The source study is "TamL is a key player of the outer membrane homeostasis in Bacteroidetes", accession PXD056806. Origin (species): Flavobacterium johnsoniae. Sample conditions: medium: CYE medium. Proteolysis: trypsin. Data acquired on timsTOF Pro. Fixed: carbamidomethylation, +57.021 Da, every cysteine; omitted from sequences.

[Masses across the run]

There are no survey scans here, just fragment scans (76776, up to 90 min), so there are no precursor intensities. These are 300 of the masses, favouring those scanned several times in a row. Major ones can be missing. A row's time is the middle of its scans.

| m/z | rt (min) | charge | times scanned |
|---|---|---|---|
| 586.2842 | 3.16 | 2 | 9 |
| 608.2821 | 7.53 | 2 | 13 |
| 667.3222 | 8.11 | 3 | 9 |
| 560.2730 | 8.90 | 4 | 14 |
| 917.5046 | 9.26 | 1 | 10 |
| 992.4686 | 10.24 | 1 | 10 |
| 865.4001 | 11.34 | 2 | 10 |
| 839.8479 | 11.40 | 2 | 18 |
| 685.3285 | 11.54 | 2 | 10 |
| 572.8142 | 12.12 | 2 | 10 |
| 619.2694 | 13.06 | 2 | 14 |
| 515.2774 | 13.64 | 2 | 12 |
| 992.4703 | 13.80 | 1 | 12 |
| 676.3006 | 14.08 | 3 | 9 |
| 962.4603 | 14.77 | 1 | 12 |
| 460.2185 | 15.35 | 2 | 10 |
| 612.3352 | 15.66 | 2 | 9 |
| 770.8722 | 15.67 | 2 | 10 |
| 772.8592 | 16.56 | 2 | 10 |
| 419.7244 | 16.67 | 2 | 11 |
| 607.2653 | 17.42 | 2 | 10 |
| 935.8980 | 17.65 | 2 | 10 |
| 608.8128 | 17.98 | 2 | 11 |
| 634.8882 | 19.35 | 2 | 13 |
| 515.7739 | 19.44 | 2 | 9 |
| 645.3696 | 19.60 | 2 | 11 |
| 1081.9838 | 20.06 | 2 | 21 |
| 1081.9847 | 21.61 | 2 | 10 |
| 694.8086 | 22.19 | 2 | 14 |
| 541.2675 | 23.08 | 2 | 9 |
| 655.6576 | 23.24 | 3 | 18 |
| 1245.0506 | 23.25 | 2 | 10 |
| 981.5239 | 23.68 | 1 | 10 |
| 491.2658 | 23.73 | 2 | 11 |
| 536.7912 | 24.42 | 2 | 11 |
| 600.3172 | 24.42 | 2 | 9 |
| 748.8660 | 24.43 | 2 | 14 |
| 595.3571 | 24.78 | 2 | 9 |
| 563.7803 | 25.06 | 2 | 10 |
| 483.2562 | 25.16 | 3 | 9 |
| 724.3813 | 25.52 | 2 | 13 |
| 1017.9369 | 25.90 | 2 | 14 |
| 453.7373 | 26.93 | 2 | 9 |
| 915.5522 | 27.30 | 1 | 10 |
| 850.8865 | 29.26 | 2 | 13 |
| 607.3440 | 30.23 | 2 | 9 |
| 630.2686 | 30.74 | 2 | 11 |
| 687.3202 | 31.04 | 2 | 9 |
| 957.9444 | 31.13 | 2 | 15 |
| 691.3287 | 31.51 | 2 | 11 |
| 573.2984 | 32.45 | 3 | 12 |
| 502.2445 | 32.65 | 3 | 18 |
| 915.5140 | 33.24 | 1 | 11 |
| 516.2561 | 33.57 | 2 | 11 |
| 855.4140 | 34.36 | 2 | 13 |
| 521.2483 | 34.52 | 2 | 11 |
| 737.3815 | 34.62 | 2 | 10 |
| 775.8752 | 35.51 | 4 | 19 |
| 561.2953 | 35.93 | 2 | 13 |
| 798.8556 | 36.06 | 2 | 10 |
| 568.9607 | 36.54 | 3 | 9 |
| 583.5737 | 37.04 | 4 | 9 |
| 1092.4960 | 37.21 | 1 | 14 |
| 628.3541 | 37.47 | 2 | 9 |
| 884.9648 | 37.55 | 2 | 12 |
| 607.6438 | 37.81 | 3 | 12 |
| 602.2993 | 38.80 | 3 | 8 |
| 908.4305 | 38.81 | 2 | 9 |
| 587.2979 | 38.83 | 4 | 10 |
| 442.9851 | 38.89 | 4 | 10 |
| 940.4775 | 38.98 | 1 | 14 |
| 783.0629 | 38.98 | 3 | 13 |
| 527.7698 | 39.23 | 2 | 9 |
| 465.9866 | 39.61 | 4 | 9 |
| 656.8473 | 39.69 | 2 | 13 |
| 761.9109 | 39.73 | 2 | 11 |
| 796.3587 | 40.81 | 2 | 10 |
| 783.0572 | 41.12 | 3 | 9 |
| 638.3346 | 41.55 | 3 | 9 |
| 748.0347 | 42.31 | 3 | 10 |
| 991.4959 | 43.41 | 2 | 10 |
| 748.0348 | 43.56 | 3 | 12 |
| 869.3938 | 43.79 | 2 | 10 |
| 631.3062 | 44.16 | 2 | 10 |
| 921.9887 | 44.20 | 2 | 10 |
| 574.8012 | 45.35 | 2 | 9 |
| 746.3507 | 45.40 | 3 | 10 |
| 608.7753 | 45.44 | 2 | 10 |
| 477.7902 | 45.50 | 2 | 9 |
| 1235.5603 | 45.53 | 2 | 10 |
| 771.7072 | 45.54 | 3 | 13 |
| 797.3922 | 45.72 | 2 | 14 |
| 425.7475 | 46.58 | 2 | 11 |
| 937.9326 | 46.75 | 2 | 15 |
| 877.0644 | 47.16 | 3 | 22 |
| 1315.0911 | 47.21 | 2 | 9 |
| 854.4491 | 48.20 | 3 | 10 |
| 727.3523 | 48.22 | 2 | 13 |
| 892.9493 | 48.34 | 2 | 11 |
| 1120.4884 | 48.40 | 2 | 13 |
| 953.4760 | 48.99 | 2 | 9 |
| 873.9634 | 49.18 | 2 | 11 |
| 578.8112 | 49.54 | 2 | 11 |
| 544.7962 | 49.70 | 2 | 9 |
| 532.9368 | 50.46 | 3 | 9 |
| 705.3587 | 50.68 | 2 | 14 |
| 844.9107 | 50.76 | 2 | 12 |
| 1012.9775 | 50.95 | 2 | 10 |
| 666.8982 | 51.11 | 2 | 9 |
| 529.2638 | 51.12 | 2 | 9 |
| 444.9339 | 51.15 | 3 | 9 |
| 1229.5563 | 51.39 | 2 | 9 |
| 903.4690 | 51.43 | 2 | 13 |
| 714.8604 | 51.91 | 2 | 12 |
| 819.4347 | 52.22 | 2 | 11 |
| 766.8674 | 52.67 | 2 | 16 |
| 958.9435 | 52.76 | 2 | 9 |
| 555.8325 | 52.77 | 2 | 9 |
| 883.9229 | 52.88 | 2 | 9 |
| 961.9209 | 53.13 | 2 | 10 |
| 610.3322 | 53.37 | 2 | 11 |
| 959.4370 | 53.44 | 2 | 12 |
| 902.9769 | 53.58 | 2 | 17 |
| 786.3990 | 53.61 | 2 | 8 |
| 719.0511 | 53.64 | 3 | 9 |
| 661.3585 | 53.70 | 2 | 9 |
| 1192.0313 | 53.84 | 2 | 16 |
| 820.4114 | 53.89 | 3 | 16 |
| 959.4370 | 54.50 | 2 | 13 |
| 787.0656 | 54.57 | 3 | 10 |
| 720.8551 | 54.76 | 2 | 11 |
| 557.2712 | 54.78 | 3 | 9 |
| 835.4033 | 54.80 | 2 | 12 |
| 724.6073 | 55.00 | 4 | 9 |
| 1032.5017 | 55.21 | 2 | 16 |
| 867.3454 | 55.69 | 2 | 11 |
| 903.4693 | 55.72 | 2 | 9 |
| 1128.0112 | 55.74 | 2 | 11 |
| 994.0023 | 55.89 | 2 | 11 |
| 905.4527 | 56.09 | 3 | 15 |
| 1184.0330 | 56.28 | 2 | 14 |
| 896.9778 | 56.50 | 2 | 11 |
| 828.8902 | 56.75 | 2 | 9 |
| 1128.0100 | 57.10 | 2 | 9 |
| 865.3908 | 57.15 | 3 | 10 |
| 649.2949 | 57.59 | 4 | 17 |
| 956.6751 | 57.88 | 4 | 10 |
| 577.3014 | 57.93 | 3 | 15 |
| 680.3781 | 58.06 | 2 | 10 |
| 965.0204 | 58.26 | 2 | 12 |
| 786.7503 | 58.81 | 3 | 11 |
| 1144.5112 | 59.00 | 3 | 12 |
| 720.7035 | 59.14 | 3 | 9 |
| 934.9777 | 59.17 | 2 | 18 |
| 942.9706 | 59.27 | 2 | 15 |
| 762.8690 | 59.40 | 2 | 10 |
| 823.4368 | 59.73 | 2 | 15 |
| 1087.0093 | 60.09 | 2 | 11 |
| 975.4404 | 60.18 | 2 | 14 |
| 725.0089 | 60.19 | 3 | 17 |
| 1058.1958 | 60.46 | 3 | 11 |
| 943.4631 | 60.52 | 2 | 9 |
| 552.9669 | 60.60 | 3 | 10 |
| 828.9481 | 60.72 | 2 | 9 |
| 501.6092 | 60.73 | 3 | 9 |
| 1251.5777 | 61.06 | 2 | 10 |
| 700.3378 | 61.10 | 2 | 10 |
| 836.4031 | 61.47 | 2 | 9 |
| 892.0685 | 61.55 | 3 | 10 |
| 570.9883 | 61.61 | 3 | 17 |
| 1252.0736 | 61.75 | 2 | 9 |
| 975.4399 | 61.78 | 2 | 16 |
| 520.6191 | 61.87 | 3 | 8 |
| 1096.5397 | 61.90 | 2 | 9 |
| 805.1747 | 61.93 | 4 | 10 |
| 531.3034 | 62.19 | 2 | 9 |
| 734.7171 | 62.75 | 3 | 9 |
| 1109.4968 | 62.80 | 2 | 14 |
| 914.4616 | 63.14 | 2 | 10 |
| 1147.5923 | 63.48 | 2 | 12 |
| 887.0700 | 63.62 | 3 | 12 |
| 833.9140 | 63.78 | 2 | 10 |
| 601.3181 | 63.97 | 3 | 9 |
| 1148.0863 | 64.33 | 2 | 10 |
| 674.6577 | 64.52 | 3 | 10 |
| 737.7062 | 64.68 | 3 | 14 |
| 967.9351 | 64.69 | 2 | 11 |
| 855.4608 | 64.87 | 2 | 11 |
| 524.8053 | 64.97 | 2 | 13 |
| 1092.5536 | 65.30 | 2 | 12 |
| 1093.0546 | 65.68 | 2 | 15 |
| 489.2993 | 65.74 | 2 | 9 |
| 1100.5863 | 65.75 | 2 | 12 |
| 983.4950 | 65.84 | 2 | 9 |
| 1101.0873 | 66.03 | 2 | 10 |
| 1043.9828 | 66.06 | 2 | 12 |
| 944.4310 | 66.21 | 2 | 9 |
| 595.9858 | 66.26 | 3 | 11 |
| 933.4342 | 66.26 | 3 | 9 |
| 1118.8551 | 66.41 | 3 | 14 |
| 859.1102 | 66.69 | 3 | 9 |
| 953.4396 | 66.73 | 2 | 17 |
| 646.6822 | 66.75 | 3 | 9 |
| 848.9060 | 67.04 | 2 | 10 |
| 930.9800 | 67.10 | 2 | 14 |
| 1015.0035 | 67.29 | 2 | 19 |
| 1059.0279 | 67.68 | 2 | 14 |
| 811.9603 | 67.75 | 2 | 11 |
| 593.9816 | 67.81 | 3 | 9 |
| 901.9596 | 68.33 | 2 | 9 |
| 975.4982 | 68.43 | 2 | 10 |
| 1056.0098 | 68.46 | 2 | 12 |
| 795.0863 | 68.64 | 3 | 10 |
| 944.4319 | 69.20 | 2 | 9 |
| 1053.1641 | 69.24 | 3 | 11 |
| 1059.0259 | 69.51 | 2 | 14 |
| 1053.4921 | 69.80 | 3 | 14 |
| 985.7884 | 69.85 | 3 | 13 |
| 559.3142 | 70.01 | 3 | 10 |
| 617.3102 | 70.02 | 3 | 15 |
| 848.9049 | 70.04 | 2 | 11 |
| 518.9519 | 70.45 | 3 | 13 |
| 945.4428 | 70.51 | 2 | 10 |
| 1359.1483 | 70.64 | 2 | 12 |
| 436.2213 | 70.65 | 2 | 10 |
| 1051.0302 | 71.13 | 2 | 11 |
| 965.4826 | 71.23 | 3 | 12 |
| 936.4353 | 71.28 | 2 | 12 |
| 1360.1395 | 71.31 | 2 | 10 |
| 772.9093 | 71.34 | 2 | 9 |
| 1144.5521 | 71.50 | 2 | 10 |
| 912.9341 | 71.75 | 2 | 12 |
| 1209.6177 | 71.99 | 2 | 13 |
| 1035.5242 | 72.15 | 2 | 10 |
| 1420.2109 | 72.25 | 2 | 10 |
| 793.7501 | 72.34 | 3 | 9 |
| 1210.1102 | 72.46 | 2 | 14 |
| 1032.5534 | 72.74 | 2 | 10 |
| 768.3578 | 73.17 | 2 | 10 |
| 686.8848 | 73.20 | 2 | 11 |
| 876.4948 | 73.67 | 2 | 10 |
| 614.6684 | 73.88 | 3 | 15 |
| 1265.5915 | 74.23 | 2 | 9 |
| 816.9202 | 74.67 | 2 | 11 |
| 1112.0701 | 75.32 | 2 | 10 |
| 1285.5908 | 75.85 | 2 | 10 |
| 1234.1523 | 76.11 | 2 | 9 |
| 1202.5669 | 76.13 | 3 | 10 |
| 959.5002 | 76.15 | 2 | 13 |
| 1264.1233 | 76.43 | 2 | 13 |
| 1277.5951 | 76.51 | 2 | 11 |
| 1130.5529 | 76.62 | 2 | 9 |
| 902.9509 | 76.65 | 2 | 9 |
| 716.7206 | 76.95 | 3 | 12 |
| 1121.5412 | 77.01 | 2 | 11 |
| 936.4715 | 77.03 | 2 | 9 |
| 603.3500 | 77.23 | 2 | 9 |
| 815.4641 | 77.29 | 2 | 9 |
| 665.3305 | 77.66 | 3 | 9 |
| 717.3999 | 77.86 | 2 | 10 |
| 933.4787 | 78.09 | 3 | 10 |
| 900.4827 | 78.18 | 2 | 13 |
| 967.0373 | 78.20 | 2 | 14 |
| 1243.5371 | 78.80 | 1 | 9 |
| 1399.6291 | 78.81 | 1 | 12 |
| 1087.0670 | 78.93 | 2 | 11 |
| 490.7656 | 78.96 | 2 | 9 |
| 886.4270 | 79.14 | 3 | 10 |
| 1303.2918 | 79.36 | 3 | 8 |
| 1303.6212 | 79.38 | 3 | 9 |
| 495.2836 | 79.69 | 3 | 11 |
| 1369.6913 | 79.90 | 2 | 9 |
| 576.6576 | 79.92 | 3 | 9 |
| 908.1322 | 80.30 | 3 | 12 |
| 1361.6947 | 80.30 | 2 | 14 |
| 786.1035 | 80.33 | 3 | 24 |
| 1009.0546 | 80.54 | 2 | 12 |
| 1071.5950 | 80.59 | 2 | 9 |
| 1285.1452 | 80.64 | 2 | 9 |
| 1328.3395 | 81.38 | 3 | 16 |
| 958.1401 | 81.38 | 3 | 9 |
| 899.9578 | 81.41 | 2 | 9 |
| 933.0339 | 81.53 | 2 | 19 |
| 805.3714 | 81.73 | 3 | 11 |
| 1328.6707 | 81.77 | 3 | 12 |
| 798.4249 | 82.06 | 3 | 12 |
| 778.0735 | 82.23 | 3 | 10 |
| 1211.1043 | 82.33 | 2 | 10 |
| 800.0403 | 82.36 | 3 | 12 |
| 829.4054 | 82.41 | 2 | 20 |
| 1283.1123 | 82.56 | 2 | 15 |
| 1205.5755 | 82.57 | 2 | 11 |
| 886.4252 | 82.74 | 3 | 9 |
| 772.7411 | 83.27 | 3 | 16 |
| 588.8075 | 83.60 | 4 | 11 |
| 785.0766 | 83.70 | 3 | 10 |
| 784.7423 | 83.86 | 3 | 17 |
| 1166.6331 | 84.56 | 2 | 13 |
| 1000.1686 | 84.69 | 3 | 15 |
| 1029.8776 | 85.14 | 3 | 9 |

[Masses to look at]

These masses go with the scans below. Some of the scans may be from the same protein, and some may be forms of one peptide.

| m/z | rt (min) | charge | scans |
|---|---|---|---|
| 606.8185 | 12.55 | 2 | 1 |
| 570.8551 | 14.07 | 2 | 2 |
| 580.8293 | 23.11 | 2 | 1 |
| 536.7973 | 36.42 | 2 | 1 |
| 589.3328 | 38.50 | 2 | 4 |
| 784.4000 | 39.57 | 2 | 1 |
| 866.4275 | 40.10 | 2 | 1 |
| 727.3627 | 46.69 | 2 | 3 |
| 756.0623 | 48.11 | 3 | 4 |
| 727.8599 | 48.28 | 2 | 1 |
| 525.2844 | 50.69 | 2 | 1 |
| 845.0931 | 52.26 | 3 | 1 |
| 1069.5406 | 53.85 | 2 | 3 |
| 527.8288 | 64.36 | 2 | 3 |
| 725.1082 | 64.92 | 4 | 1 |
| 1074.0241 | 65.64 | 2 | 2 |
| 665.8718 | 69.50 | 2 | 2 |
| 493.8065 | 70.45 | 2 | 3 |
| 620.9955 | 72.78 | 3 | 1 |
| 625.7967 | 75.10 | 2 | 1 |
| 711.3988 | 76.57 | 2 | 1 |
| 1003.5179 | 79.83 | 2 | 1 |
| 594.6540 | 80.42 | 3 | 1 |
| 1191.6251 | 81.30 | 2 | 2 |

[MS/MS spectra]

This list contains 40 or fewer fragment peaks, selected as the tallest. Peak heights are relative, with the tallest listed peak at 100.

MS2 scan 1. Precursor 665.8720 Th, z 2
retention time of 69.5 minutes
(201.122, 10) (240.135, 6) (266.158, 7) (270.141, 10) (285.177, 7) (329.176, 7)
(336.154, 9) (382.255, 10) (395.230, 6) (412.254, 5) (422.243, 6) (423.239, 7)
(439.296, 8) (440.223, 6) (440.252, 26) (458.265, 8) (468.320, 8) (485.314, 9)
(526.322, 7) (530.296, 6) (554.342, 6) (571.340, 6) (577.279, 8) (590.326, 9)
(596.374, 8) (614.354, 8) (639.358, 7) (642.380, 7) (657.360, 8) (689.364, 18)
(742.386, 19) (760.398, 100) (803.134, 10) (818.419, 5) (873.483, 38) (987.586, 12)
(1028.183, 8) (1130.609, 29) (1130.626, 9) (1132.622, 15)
Potential peptides:
- SLGSLIALYEHK (0.90)
From: Glucose-6-phosphate isomerase (pgi, A5FLZ7)
Fragment assignments:
201.122,b2
240.135,b3-H2O
440.252,b5-H2O
458.265,b5
571.340,b6
642.380,b7
657.360,precursor-NH3²⁺
689.364,y5
742.386,y6-H2O
760.398,y6
873.483,y7
1130.626,y10

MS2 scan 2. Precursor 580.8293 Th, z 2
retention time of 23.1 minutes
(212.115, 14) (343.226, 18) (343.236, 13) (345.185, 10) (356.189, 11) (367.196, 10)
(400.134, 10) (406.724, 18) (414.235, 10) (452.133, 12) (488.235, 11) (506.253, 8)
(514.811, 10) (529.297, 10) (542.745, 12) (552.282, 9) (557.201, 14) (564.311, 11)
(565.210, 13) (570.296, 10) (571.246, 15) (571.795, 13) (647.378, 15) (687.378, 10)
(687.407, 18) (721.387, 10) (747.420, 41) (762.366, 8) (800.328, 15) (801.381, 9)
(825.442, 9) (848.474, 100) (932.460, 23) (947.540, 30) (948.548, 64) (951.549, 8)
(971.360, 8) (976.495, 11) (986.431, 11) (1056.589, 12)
Potential peptides:
- NVVTTTTTPVK (0.90)
From: Lipoprotein (SAMN05444388_101606, A0A1M5GX44)
Fragment assignments:
343.236,y3
414.235,b4
747.420,y7
848.474,y8
947.540,y9

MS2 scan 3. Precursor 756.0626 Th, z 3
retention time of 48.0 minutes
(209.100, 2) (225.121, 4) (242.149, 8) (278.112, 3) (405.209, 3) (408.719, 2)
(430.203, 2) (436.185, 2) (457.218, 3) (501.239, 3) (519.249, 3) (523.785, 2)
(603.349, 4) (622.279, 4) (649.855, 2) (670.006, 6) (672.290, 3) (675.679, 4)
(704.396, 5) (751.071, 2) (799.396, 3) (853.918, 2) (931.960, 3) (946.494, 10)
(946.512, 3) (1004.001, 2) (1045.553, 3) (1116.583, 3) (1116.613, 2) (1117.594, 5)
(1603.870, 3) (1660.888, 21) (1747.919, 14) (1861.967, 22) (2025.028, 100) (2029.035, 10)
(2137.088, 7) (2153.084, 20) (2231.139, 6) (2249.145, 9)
Potential peptides:
- LQYNSGSISSLAVNQTEAQKK (0.99)
From: RND efflux system, outer membrane lipoprotein, NodT family (Fjoh_3226, A5FEY6)
Fragment assignments:
225.121,b2-NH3
242.149,b2
278.112,int YN
405.209,b3
501.239,b4-H2O
519.249,b4
603.349,y5
649.855,y12-H2O²⁺
675.679,y19³⁺
704.396,y6
946.494,y8
1004.001,y19-H2O²⁺
1045.553,y9
1116.613,y10
1603.870,y15
1660.888,y16
1747.919,y17
1861.967,y18
2025.028,y19
2153.084,y20

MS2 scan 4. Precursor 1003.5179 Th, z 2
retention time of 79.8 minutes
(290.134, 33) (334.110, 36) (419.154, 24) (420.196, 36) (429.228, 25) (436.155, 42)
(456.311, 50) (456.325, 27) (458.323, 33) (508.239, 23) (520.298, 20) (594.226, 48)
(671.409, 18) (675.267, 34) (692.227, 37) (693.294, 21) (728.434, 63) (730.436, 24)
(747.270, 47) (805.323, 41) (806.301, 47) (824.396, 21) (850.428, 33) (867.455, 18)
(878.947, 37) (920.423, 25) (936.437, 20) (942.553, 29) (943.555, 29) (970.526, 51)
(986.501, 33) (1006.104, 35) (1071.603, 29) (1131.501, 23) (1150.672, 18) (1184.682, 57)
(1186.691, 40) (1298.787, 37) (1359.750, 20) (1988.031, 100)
Potential peptides:
- MDFSNNILETIGNTPLVK (0.90)
From: Cystathionine beta-synthase (SAMN05444388_11363, A0A1M5U9R4)
Fragment assignments:
456.325,y4
671.409,y6
692.227,b6-NH3
728.434,y7
805.323,b7-NH3
942.553,y9
943.555,y9+i
1071.603,y10
1184.682,y11

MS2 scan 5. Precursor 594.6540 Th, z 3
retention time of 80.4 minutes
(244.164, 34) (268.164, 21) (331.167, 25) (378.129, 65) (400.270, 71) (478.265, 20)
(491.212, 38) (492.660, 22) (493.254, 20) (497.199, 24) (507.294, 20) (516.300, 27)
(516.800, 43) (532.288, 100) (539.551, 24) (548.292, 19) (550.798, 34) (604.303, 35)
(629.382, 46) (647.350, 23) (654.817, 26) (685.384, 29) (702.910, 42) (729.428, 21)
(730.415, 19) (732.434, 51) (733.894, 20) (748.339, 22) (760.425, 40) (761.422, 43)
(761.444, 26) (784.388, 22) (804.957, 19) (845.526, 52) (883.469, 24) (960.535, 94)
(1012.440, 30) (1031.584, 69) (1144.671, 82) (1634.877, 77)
Potential peptides:
- FDDFLLADILNTTKR (0.99)
From: Magnesium transport protein CorA (corA, A0A1M5M5I4)
Fragment assignments:
378.129,b3
491.212,int DDFL
507.294,y9-H2O²⁺
516.300,y9²⁺
629.382,y11²⁺
702.910,y12²⁺
732.434,y6
760.425,y13²⁺
845.526,y7
960.535,y8
1031.584,y9
1144.671,y10
1634.877,y14

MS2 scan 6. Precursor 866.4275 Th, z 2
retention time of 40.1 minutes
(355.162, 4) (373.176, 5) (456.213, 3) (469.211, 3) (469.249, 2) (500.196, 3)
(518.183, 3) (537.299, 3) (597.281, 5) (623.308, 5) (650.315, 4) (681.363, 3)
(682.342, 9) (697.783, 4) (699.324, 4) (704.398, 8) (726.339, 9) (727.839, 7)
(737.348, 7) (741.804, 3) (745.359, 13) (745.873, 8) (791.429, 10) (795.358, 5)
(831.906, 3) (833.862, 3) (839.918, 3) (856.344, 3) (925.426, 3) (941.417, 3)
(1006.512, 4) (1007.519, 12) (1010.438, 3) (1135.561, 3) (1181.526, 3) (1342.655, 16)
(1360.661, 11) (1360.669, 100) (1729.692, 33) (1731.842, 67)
Potential peptides:
- ELEPQENTSTSELVR (0.90)
From: Lipoprotein (SAMN05444388_101606, A0A1M5GX44)
Fragment assignments:
355.162,int EPQ
597.281,b5
623.308,y11-H2O²⁺
704.398,y6
726.339,b6
745.359,y13²⁺
791.429,y7
941.417,b8
1006.512,y9
1010.438,b9-H2O
1135.561,y10
1342.655,y12-H2O
1360.669,y12
1731.842,precursor

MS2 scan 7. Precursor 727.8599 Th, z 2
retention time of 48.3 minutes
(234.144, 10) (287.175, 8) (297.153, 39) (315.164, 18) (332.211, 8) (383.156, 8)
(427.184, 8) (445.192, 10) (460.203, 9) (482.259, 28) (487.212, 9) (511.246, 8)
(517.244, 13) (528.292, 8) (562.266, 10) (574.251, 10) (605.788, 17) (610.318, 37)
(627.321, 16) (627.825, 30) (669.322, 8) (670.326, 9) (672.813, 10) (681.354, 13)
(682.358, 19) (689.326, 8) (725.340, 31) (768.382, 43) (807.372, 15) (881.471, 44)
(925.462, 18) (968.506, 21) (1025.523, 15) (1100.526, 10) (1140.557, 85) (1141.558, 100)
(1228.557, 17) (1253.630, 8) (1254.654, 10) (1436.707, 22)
Potential peptides:
- NSLN(+0.98)GSLSAQFTSK (0.99)
From: RND efflux system, outer membrane lipoprotein, NodT family (Fjoh_3226, A5FEY6)
Fragment assignments:
234.144,y2
287.175,a3
297.153,b3-H2O
315.164,b3
482.259,y4
487.212,b5
562.266,y11-NH3²⁺
574.251,b6
610.318,y5
627.321,y12²⁺
669.322,b7-H2O
681.354,y6
768.382,y7
881.471,y8
968.506,y9
1025.523,y10
1140.557,y11
1141.558,y11+i
1253.630,y12

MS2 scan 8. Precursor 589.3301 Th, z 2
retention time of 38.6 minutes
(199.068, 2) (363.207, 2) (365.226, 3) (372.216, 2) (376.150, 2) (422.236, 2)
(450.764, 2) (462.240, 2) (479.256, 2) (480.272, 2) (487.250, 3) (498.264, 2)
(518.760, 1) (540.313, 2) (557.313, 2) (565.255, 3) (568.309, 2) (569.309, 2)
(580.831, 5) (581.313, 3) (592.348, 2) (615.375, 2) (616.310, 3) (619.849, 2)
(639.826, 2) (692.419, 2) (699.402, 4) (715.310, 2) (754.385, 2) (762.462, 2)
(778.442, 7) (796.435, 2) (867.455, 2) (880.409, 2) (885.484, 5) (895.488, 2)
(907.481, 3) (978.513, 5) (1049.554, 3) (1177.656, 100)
Potential peptides:
- KAAESVINAFK (0.99)
From: Probable alpha-L-glutamate ligase (SAMN05444388_105330, A0A1M5PDZ4)
Fragment assignments:
462.240,y4-NH3
479.256,y4
487.250,b5
568.309,b6-H2O
580.831,precursor-NH3²⁺
592.348,y5
699.402,b7
778.442,y7
796.435,b8-NH3
867.455,b9-NH3
907.481,y8
978.513,y9
1049.554,y10
1177.656,precursor

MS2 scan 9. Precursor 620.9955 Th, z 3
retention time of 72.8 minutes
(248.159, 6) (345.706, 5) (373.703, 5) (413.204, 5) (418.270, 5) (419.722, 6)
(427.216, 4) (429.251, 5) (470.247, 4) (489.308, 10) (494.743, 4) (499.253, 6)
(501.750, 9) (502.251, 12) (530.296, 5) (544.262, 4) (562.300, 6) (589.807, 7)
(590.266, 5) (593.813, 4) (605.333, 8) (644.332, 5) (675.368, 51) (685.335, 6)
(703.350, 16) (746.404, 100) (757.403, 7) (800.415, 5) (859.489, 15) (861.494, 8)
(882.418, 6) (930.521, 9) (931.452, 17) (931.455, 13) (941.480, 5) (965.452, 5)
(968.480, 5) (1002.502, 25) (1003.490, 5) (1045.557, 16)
Potential peptides:
- MNKSELIDAIAADAGITK (0.99)
From: DNA-binding protein HU-beta (SAMN05444388_103121, A0A1M7DUC6)
Fragment assignments:
248.159,y2
373.703,y8²⁺
418.270,y4
489.308,y5
501.750,b9²⁺
590.266,b5
593.813,b11²⁺
675.368,y7
685.335,b6-H2O
703.350,b6
746.404,y8
859.489,y9
930.521,y10
931.455,b8
1002.502,b9
1045.557,y11

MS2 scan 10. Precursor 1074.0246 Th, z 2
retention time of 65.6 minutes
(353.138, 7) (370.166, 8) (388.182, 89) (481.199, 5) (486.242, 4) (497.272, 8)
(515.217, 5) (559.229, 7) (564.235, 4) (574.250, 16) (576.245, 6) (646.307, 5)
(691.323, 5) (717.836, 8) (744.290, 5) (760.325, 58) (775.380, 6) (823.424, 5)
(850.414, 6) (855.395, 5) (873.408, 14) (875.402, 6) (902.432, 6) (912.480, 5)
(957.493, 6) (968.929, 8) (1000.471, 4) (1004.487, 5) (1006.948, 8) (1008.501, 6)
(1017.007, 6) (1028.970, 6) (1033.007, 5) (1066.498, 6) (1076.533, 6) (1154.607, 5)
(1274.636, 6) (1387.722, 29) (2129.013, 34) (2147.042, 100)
Potential peptides:
- DGKPVNYQTGTIIWGEPGTN (0.90)
From: Glucose-6-phosphate isomerase (pgi, A5FLZ7)
Fragment assignments:
388.182,y4
497.272,b5
574.250,y6
760.325,y7
855.395,y8-H2O
873.408,y8
902.432,b8
1274.636,b12
1387.722,b13
2147.042,precursor

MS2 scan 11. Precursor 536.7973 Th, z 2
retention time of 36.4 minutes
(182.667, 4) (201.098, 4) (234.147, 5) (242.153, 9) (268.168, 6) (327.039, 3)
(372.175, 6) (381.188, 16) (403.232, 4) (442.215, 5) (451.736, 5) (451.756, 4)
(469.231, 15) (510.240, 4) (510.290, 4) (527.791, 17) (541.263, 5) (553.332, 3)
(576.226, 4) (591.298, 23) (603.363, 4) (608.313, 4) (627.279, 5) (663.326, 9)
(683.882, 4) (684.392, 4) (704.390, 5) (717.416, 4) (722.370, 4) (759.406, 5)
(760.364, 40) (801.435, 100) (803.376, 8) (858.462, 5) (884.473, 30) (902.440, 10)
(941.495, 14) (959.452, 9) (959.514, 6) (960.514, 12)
Potential peptides:
- LGTPIEEVSK (0.99)
From: Cystathionine beta-synthase (SAMN05444388_11363, A0A1M5U9R4)
Fragment assignments:
234.147,y2
451.756,y8²⁺
469.231,int PIEE
527.791,precursor-H2O²⁺
591.298,y5
704.390,y6
722.370,b7-H2O
801.435,y7
884.473,y8-H2O
941.495,y9-H2O
959.514,y9

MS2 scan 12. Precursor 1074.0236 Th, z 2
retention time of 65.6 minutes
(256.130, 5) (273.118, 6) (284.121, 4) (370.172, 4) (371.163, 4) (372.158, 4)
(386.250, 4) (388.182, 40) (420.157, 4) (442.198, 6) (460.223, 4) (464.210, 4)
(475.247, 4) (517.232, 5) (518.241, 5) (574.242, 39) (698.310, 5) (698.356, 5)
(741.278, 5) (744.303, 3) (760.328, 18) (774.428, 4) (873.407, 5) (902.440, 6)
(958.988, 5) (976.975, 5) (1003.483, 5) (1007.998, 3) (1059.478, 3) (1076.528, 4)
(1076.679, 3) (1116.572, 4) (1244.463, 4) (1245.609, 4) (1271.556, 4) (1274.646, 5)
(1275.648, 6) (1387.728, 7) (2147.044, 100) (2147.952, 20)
The same precursor as scan 10 and at about the same time. Shared peaks include that scan's b8, b12, b13, y4, y6, y7 and y8.
Potential peptides:
- DGKPVNYQTGTIIWGEPGTN (0.90)
From: Glucose-6-phosphate isomerase (pgi, A5FLZ7)
Fragment assignments:
256.130,int PGT
273.118,y3-H2O
284.121,b3-NH3
370.172,y4-H2O
371.163,y4-NH3
388.182,y4
517.232,y5
574.242,y6
760.328,y7
873.407,y8
902.440,b8
1003.483,b9
1007.998,b19²⁺
1245.609,y12
1274.646,b12
1275.648,b12+i
1387.728,b13
2147.044,precursor

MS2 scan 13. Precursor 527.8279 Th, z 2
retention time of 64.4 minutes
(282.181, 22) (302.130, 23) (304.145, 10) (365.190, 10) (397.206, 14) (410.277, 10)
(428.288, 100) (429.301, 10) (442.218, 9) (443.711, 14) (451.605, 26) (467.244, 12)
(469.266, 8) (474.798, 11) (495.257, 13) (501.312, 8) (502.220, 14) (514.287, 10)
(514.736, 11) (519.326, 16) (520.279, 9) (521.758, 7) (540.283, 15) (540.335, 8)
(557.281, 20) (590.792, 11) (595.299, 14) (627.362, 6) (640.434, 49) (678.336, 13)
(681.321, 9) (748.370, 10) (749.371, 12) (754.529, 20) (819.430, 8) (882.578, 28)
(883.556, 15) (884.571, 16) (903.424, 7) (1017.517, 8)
Potential peptides:
- TAELLVPLAK (0.90)
From: RND efflux system, outer membrane lipoprotein, NodT family (Fjoh_3226, A5FEY6)
Fragment assignments:
282.181,int PLA
302.130,b3
397.206,b4-H2O
428.288,y4
627.362,b6
640.434,y6
882.578,y8

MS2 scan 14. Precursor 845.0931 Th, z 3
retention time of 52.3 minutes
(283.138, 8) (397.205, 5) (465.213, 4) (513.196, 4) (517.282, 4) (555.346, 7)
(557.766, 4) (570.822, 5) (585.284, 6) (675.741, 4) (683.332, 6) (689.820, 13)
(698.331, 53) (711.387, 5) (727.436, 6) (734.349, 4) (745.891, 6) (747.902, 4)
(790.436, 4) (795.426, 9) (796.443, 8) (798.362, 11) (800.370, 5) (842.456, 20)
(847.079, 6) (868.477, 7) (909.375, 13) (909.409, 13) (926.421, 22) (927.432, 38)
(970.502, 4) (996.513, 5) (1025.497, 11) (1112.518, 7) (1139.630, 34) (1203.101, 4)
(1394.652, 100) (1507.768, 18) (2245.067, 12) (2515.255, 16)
Potential peptides: unidentified

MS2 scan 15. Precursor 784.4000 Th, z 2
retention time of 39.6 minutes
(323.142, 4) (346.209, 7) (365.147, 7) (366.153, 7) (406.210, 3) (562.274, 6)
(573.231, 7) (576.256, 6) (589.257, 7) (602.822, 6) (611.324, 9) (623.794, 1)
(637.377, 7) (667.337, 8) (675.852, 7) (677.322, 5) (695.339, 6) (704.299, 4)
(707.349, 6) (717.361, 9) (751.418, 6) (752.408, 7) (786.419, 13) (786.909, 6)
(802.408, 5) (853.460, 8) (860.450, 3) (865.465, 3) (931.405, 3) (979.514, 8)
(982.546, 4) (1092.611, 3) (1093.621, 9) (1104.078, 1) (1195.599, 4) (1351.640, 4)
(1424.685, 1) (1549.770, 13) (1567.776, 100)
Potential peptides:
- SMEQLDLNYKQAK (0.90)
From: RND efflux system, outer membrane lipoprotein, NodT family (Fjoh_3226, A5FEY6)
Fragment assignments:
346.209,y3
589.257,b5
637.377,y5
704.299,b6
751.418,y6
931.405,b8
979.514,y8
1092.611,y9
1567.776,precursor

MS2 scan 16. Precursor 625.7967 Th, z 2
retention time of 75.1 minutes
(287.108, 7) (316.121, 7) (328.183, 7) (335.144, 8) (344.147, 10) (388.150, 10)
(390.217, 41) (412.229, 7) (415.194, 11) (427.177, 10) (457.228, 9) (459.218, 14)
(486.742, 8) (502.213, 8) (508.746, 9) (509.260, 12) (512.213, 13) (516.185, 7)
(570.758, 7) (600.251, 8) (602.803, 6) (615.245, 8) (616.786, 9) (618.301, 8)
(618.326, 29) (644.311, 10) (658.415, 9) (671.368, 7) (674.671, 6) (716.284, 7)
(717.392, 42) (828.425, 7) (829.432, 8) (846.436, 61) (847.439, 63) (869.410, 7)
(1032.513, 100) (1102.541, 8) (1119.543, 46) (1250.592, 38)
Potential peptides:
- MSWEVDIWGK (0.99)
From: RND efflux system, outer membrane lipoprotein, NodT family (Fjoh_3226, A5FEY6)
Fragment assignments:
344.147,int EVD
390.217,y3
415.194,int WEV
457.228,int EVDI
516.185,b4-H2O
616.786,precursor-H2O²⁺
618.326,y5
717.392,y6
828.425,y7-H2O
846.436,y7
847.439,y7+i
1032.513,y8
1119.543,y9
1250.592,precursor

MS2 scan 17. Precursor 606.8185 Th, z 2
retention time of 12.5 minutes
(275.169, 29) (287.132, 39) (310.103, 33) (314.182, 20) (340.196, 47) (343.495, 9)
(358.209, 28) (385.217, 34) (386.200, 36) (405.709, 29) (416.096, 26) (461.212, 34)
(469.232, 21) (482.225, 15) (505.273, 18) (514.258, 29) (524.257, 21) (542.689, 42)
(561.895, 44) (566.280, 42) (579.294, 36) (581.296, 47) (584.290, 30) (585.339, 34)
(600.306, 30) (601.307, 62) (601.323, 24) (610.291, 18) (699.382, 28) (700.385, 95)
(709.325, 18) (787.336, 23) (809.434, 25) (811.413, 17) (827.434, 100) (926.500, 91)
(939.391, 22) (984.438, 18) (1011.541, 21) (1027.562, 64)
Potential peptides:
- GQTVQVNPNQK (0.99)
From: Lipoprotein (SAMN05444388_101606, A0A1M5GX44)
Fragment assignments:
275.169,y2
287.132,b3
386.200,b4
405.709,y7-NH3²⁺
469.232,y4-NH3
505.273,y9-H2O²⁺
514.258,b5
600.306,y5
699.382,y6
827.434,y7
926.500,y8

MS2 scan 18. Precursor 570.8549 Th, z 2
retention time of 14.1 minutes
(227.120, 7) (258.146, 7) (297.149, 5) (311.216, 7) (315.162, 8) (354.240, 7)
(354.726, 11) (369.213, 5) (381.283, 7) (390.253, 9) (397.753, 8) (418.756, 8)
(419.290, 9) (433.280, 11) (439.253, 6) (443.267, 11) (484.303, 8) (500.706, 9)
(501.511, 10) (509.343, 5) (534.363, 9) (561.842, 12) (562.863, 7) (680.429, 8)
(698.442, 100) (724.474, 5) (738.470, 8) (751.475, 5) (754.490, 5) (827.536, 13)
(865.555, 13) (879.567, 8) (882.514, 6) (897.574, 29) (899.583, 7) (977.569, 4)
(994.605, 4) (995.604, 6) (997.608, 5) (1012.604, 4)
Potential peptides:
- KDAKPVILEK (0.99)
From: Magnesium transport protein CorA (corA, A0A1M5M5I4)
Fragment assignments:
258.146,y2-H2O
315.162,b3
433.280,b8²⁺
443.267,b4
561.842,precursor-H2O²⁺
680.429,y6-H2O
698.442,y6
865.555,b8
879.567,y8-H2O
897.574,y8
977.569,b9-NH3
994.605,b9
1012.604,y9

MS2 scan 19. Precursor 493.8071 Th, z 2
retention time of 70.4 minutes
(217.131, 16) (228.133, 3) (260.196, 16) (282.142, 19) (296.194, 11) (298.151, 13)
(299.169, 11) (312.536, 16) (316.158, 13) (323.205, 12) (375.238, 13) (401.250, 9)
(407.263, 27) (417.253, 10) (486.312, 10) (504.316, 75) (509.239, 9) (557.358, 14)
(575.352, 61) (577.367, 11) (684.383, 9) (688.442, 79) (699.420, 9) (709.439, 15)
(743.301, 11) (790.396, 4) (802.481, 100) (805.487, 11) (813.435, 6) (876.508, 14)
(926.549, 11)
Potential peptides:
- AINIAPFIK (0.99)
From: Probable alpha-L-glutamate ligase (SAMN05444388_105330, A0A1M5PDZ4)
Fragment assignments:
228.133,int IN
260.196,y2
282.142,b3-NH3
299.169,b3
407.263,y3
504.316,y4
575.352,y5
688.442,y6
802.481,y7

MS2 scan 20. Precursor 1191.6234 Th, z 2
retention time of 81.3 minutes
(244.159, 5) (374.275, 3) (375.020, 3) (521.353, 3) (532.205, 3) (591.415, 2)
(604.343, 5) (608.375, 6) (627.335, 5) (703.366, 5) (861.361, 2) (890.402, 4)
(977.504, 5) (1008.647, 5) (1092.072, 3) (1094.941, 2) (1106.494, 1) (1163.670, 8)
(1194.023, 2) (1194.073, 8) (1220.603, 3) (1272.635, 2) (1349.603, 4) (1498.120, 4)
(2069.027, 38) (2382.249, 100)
Potential peptides:
- SLLPSEYSDNISVEQISFILK (0.60)
- other (0.40)
From: Magnesium transport protein CorA (corA, A0A1M5M5I4), if the peptide is right
Fragment assignments:
627.335,b6
977.504,y17-H2O²⁺
1106.494,b10
1163.670,y10
2069.027,y18
2382.249,precursor

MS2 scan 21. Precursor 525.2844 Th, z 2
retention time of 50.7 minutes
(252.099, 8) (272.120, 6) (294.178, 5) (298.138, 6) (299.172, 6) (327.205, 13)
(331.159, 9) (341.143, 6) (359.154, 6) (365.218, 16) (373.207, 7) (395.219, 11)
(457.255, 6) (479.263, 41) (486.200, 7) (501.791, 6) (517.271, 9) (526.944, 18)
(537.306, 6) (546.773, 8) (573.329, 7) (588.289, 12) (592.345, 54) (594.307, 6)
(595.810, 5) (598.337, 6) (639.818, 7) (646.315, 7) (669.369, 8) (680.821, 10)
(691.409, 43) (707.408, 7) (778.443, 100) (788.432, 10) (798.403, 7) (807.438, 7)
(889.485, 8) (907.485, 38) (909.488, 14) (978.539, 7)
Against scan 8, the neutral mass is about 128.09 Da lighter. Shared peaks include that scan's y4, y5, y7 and y8. Shifted by that mass: scan 8's b5 to 359.154 (b4 here).
Potential peptides:
- AAESVINAFK (0.99)
From: Probable alpha-L-glutamate ligase (SAMN05444388_105330, A0A1M5PDZ4)
Fragment assignments:
272.120,b3
294.178,y2
299.172,int INA
331.159,a4
341.143,b4-H2O
359.154,b4
365.218,y3
479.263,y4
592.345,y5
691.409,y6
778.443,y7
889.485,y8-H2O
907.485,y8
978.539,y9

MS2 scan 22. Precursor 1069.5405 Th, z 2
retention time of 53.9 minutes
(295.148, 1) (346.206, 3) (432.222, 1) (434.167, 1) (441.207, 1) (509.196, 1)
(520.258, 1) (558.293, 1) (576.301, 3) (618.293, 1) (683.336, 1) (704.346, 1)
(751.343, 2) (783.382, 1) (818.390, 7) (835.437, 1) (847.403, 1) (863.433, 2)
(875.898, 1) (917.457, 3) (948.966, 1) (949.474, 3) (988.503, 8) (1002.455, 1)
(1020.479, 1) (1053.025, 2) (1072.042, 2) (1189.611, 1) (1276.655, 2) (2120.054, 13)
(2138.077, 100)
Against scan 3, this peptide measures about 128.10 Da lighter. Moved by the same mass: that scan's y6 to 576.301 (y5 here), y8 to 818.390 (y7 here), y9 to 917.457 (y8 here), y10 to 988.503 (y9 here).
Potential peptides:
- LQYNSGSISSLAVNQTEAQK (0.90)
From: RND efflux system, outer membrane lipoprotein, NodT family (Fjoh_3226, A5FEY6)
Fragment assignments:
346.206,y3
558.293,y5-H2O
576.301,y5
704.346,y6
818.390,y7
863.433,b8
917.457,y8
948.966,y18²⁺
988.503,y9
1020.479,b10-NH3

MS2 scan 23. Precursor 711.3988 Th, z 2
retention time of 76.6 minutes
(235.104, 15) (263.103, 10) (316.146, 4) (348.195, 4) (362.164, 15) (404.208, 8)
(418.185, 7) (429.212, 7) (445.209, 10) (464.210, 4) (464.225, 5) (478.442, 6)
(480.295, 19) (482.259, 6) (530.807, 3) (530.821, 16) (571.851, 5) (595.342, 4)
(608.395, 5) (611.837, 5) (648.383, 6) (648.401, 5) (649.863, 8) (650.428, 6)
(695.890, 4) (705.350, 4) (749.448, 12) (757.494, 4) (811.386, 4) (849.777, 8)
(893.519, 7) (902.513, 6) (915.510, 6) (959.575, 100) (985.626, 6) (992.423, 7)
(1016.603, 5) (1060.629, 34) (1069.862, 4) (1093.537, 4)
Potential peptides:
- DFVTPLTLSTLSK (0.90)
From: Coenzyme A biosynthesis bifunctional protein CoaBC (coaBC, A0A1M5MB03)
Fragment assignments:
235.104,a2
263.103,b2
348.195,int FVT
362.164,b3
445.209,b4-H2O
480.295,y9²⁺
530.821,y10²⁺
648.401,y6
749.448,y7
959.575,y9
1060.629,y10

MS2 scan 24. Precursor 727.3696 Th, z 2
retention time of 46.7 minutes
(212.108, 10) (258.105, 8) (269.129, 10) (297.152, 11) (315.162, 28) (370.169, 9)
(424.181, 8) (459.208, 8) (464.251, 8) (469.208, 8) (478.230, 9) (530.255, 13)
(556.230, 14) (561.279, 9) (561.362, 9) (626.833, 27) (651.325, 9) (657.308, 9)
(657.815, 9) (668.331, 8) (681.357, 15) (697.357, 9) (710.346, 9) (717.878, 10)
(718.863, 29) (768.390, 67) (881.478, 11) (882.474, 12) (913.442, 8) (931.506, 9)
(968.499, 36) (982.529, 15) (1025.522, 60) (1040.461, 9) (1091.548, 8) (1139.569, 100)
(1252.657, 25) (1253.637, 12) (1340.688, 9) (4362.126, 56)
Against scan 7, this peptide measures about 0.98 Da lighter. Recurring here: that scan's b3, y6, y7, y8, y9 and y10. Moved by the same mass, divided by the ion's charge: that scan's y11 to 1139.569, y12 to 1252.657, y12²⁺ to 626.833.
Potential peptides:
- NSLNGSLSAQFTSK (0.99)
From: RND efflux system, outer membrane lipoprotein, NodT family (Fjoh_3226, A5FEY6)
Fragment assignments:
297.152,b3-H2O
315.162,b3
464.251,y4-H2O
469.208,b5-NH3
556.230,b6-NH3
561.279,y11-H2O²⁺
626.833,y12²⁺
668.331,b7-H2O
681.357,y6
718.863,precursor-NH3²⁺
768.390,y7
881.478,y8
882.474,y8+i
968.499,y9
1025.522,y10
1139.569,y11
1252.657,y12

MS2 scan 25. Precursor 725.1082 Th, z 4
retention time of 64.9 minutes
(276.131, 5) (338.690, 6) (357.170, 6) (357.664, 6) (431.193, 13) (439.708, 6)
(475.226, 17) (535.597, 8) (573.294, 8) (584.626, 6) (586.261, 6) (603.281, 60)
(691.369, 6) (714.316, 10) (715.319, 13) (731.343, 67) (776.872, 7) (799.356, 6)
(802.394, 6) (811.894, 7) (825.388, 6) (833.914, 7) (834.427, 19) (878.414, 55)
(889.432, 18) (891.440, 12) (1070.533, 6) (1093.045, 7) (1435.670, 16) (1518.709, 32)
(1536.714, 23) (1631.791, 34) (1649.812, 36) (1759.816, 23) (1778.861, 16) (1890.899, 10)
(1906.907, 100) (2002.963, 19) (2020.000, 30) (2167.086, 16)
Potential peptides:
- NLQNHYNAIHETTIQELFQQDNAR (0.90)
From: Glucose-6-phosphate isomerase (pgi, A5FLZ7)
Fragment assignments:
357.170,y6-H2O²⁺
357.664,y6-NH3²⁺
431.193,y7-NH3²⁺
439.708,y7²⁺
475.226,y4
586.261,y5-NH3
603.281,y5
714.316,y6-NH3
731.343,y6
878.414,y7
889.432,b15²⁺
1435.670,b12
1518.709,b13-H2O
1536.714,b13
1631.791,b14-H2O
1649.812,b14
1906.907,b16
2002.963,b17-NH3
2020.000,b17
2167.086,b18

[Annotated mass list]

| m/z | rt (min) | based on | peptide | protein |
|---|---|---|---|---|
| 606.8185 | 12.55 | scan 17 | GQTVQVNPNQK | Lipoprotein (A0A1M5GX44) |
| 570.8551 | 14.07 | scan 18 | KDAKPVILEK | corA |
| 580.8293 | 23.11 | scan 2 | NVVTTTTTPVK | Lipoprotein (A0A1M5GX44) |
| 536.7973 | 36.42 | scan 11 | LGTPIEEVSK | Cystathionine beta-synthase (A0A1M5U9R4) |
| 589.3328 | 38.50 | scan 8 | KAAESVINAFK | Probable alpha-L-glutamate ligase (A0A1M5PDZ4) |
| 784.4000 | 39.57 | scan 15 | SMEQLDLNYKQAK | RND efflux system, outer membrane lipoprotein, NodT family (A5FEY6) |
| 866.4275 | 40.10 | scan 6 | ELEPQENTSTSELVR | Lipoprotein (A0A1M5GX44) |
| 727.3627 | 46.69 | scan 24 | NSLNGSLSAQFTSK | RND efflux system, outer membrane lipoprotein, NodT family (A5FEY6) |
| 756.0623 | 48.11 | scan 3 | LQYNSGSISSLAVNQTEAQKK | RND efflux system, outer membrane lipoprotein, NodT family (A5FEY6) |
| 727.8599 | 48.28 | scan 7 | NSLN(+0.98)GSLSAQFTSK | RND efflux system, outer membrane lipoprotein, NodT family (A5FEY6) |
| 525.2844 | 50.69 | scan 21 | AAESVINAFK | Probable alpha-L-glutamate ligase (A0A1M5PDZ4) |
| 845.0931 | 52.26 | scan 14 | unlabelled | - |
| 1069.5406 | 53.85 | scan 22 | LQYNSGSISSLAVNQTEAQK | RND efflux system, outer membrane lipoprotein, NodT family (A5FEY6) |
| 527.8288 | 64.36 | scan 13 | TAELLVPLAK | RND efflux system, outer membrane lipoprotein, NodT family (A5FEY6) |
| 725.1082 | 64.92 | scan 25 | NLQNHYNAIHETTIQELFQQDNAR | pgi |
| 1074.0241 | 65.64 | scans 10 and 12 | DGKPVNYQTGTIIWGEPGTN | pgi |
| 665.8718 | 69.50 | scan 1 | SLGSLIALYEHK | pgi |
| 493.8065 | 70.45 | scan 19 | AINIAPFIK | Probable alpha-L-glutamate ligase (A0A1M5PDZ4) |
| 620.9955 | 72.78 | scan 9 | MNKSELIDAIAADAGITK | DNA-binding protein HU-beta (A0A1M7DUC6) |
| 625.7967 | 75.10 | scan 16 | MSWEVDIWGK | RND efflux system, outer membrane lipoprotein, NodT family (A5FEY6) |
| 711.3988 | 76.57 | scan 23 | DFVTPLTLSTLSK | coaBC |
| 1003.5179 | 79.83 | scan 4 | MDFSNNILETIGNTPLVK | Cystathionine beta-synthase (A0A1M5U9R4) |
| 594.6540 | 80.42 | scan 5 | FDDFLLADILNTTKR | corA |
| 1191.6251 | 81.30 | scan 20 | SLLPSEYSDNISVEQISFILK (uncertain) | corA, if the peptide is right |

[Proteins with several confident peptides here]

- Scans 1, 10, 12 and 25: 3 peptides of Glucose-6-phosphate isomerase (pgi, A5FLZ7). These scans cover residues 16-39, 364-383 and 481-492 of its 547 residues.
- Scans 2, 6 and 17: 3 peptides of Lipoprotein (SAMN05444388_101606, A0A1M5GX44). These scans cover residues 23-37 and 106-127 of its 222 residues.
- Scans 3, 7, 13, 15, 16, 22 and 24: 6 peptides of RND efflux system, outer membrane lipoprotein, NodT family (Fjoh_3226, A5FEY6). These scans cover residues 81-93, 114-127, 139-148 and 211-241 of its 469 residues.
- Scans 4 and 11: 2 peptides of Cystathionine beta-synthase (SAMN05444388_11363, A0A1M5U9R4). These scans cover residues 1-18 and 413-422 of its 453 residues.
- Scans 5 and 18: 2 peptides of Magnesium transport protein CorA (corA, A0A1M5M5I4). These scans cover residues 83-97 and 202-211 of its 357 residues. Scan 20 may belong here too.
- Scans 8, 19 and 21: 3 peptides of Probable alpha-L-glutamate ligase (SAMN05444388_105330, A0A1M5PDZ4). These scans cover residues 39-47 and 321-331 of its 455 residues.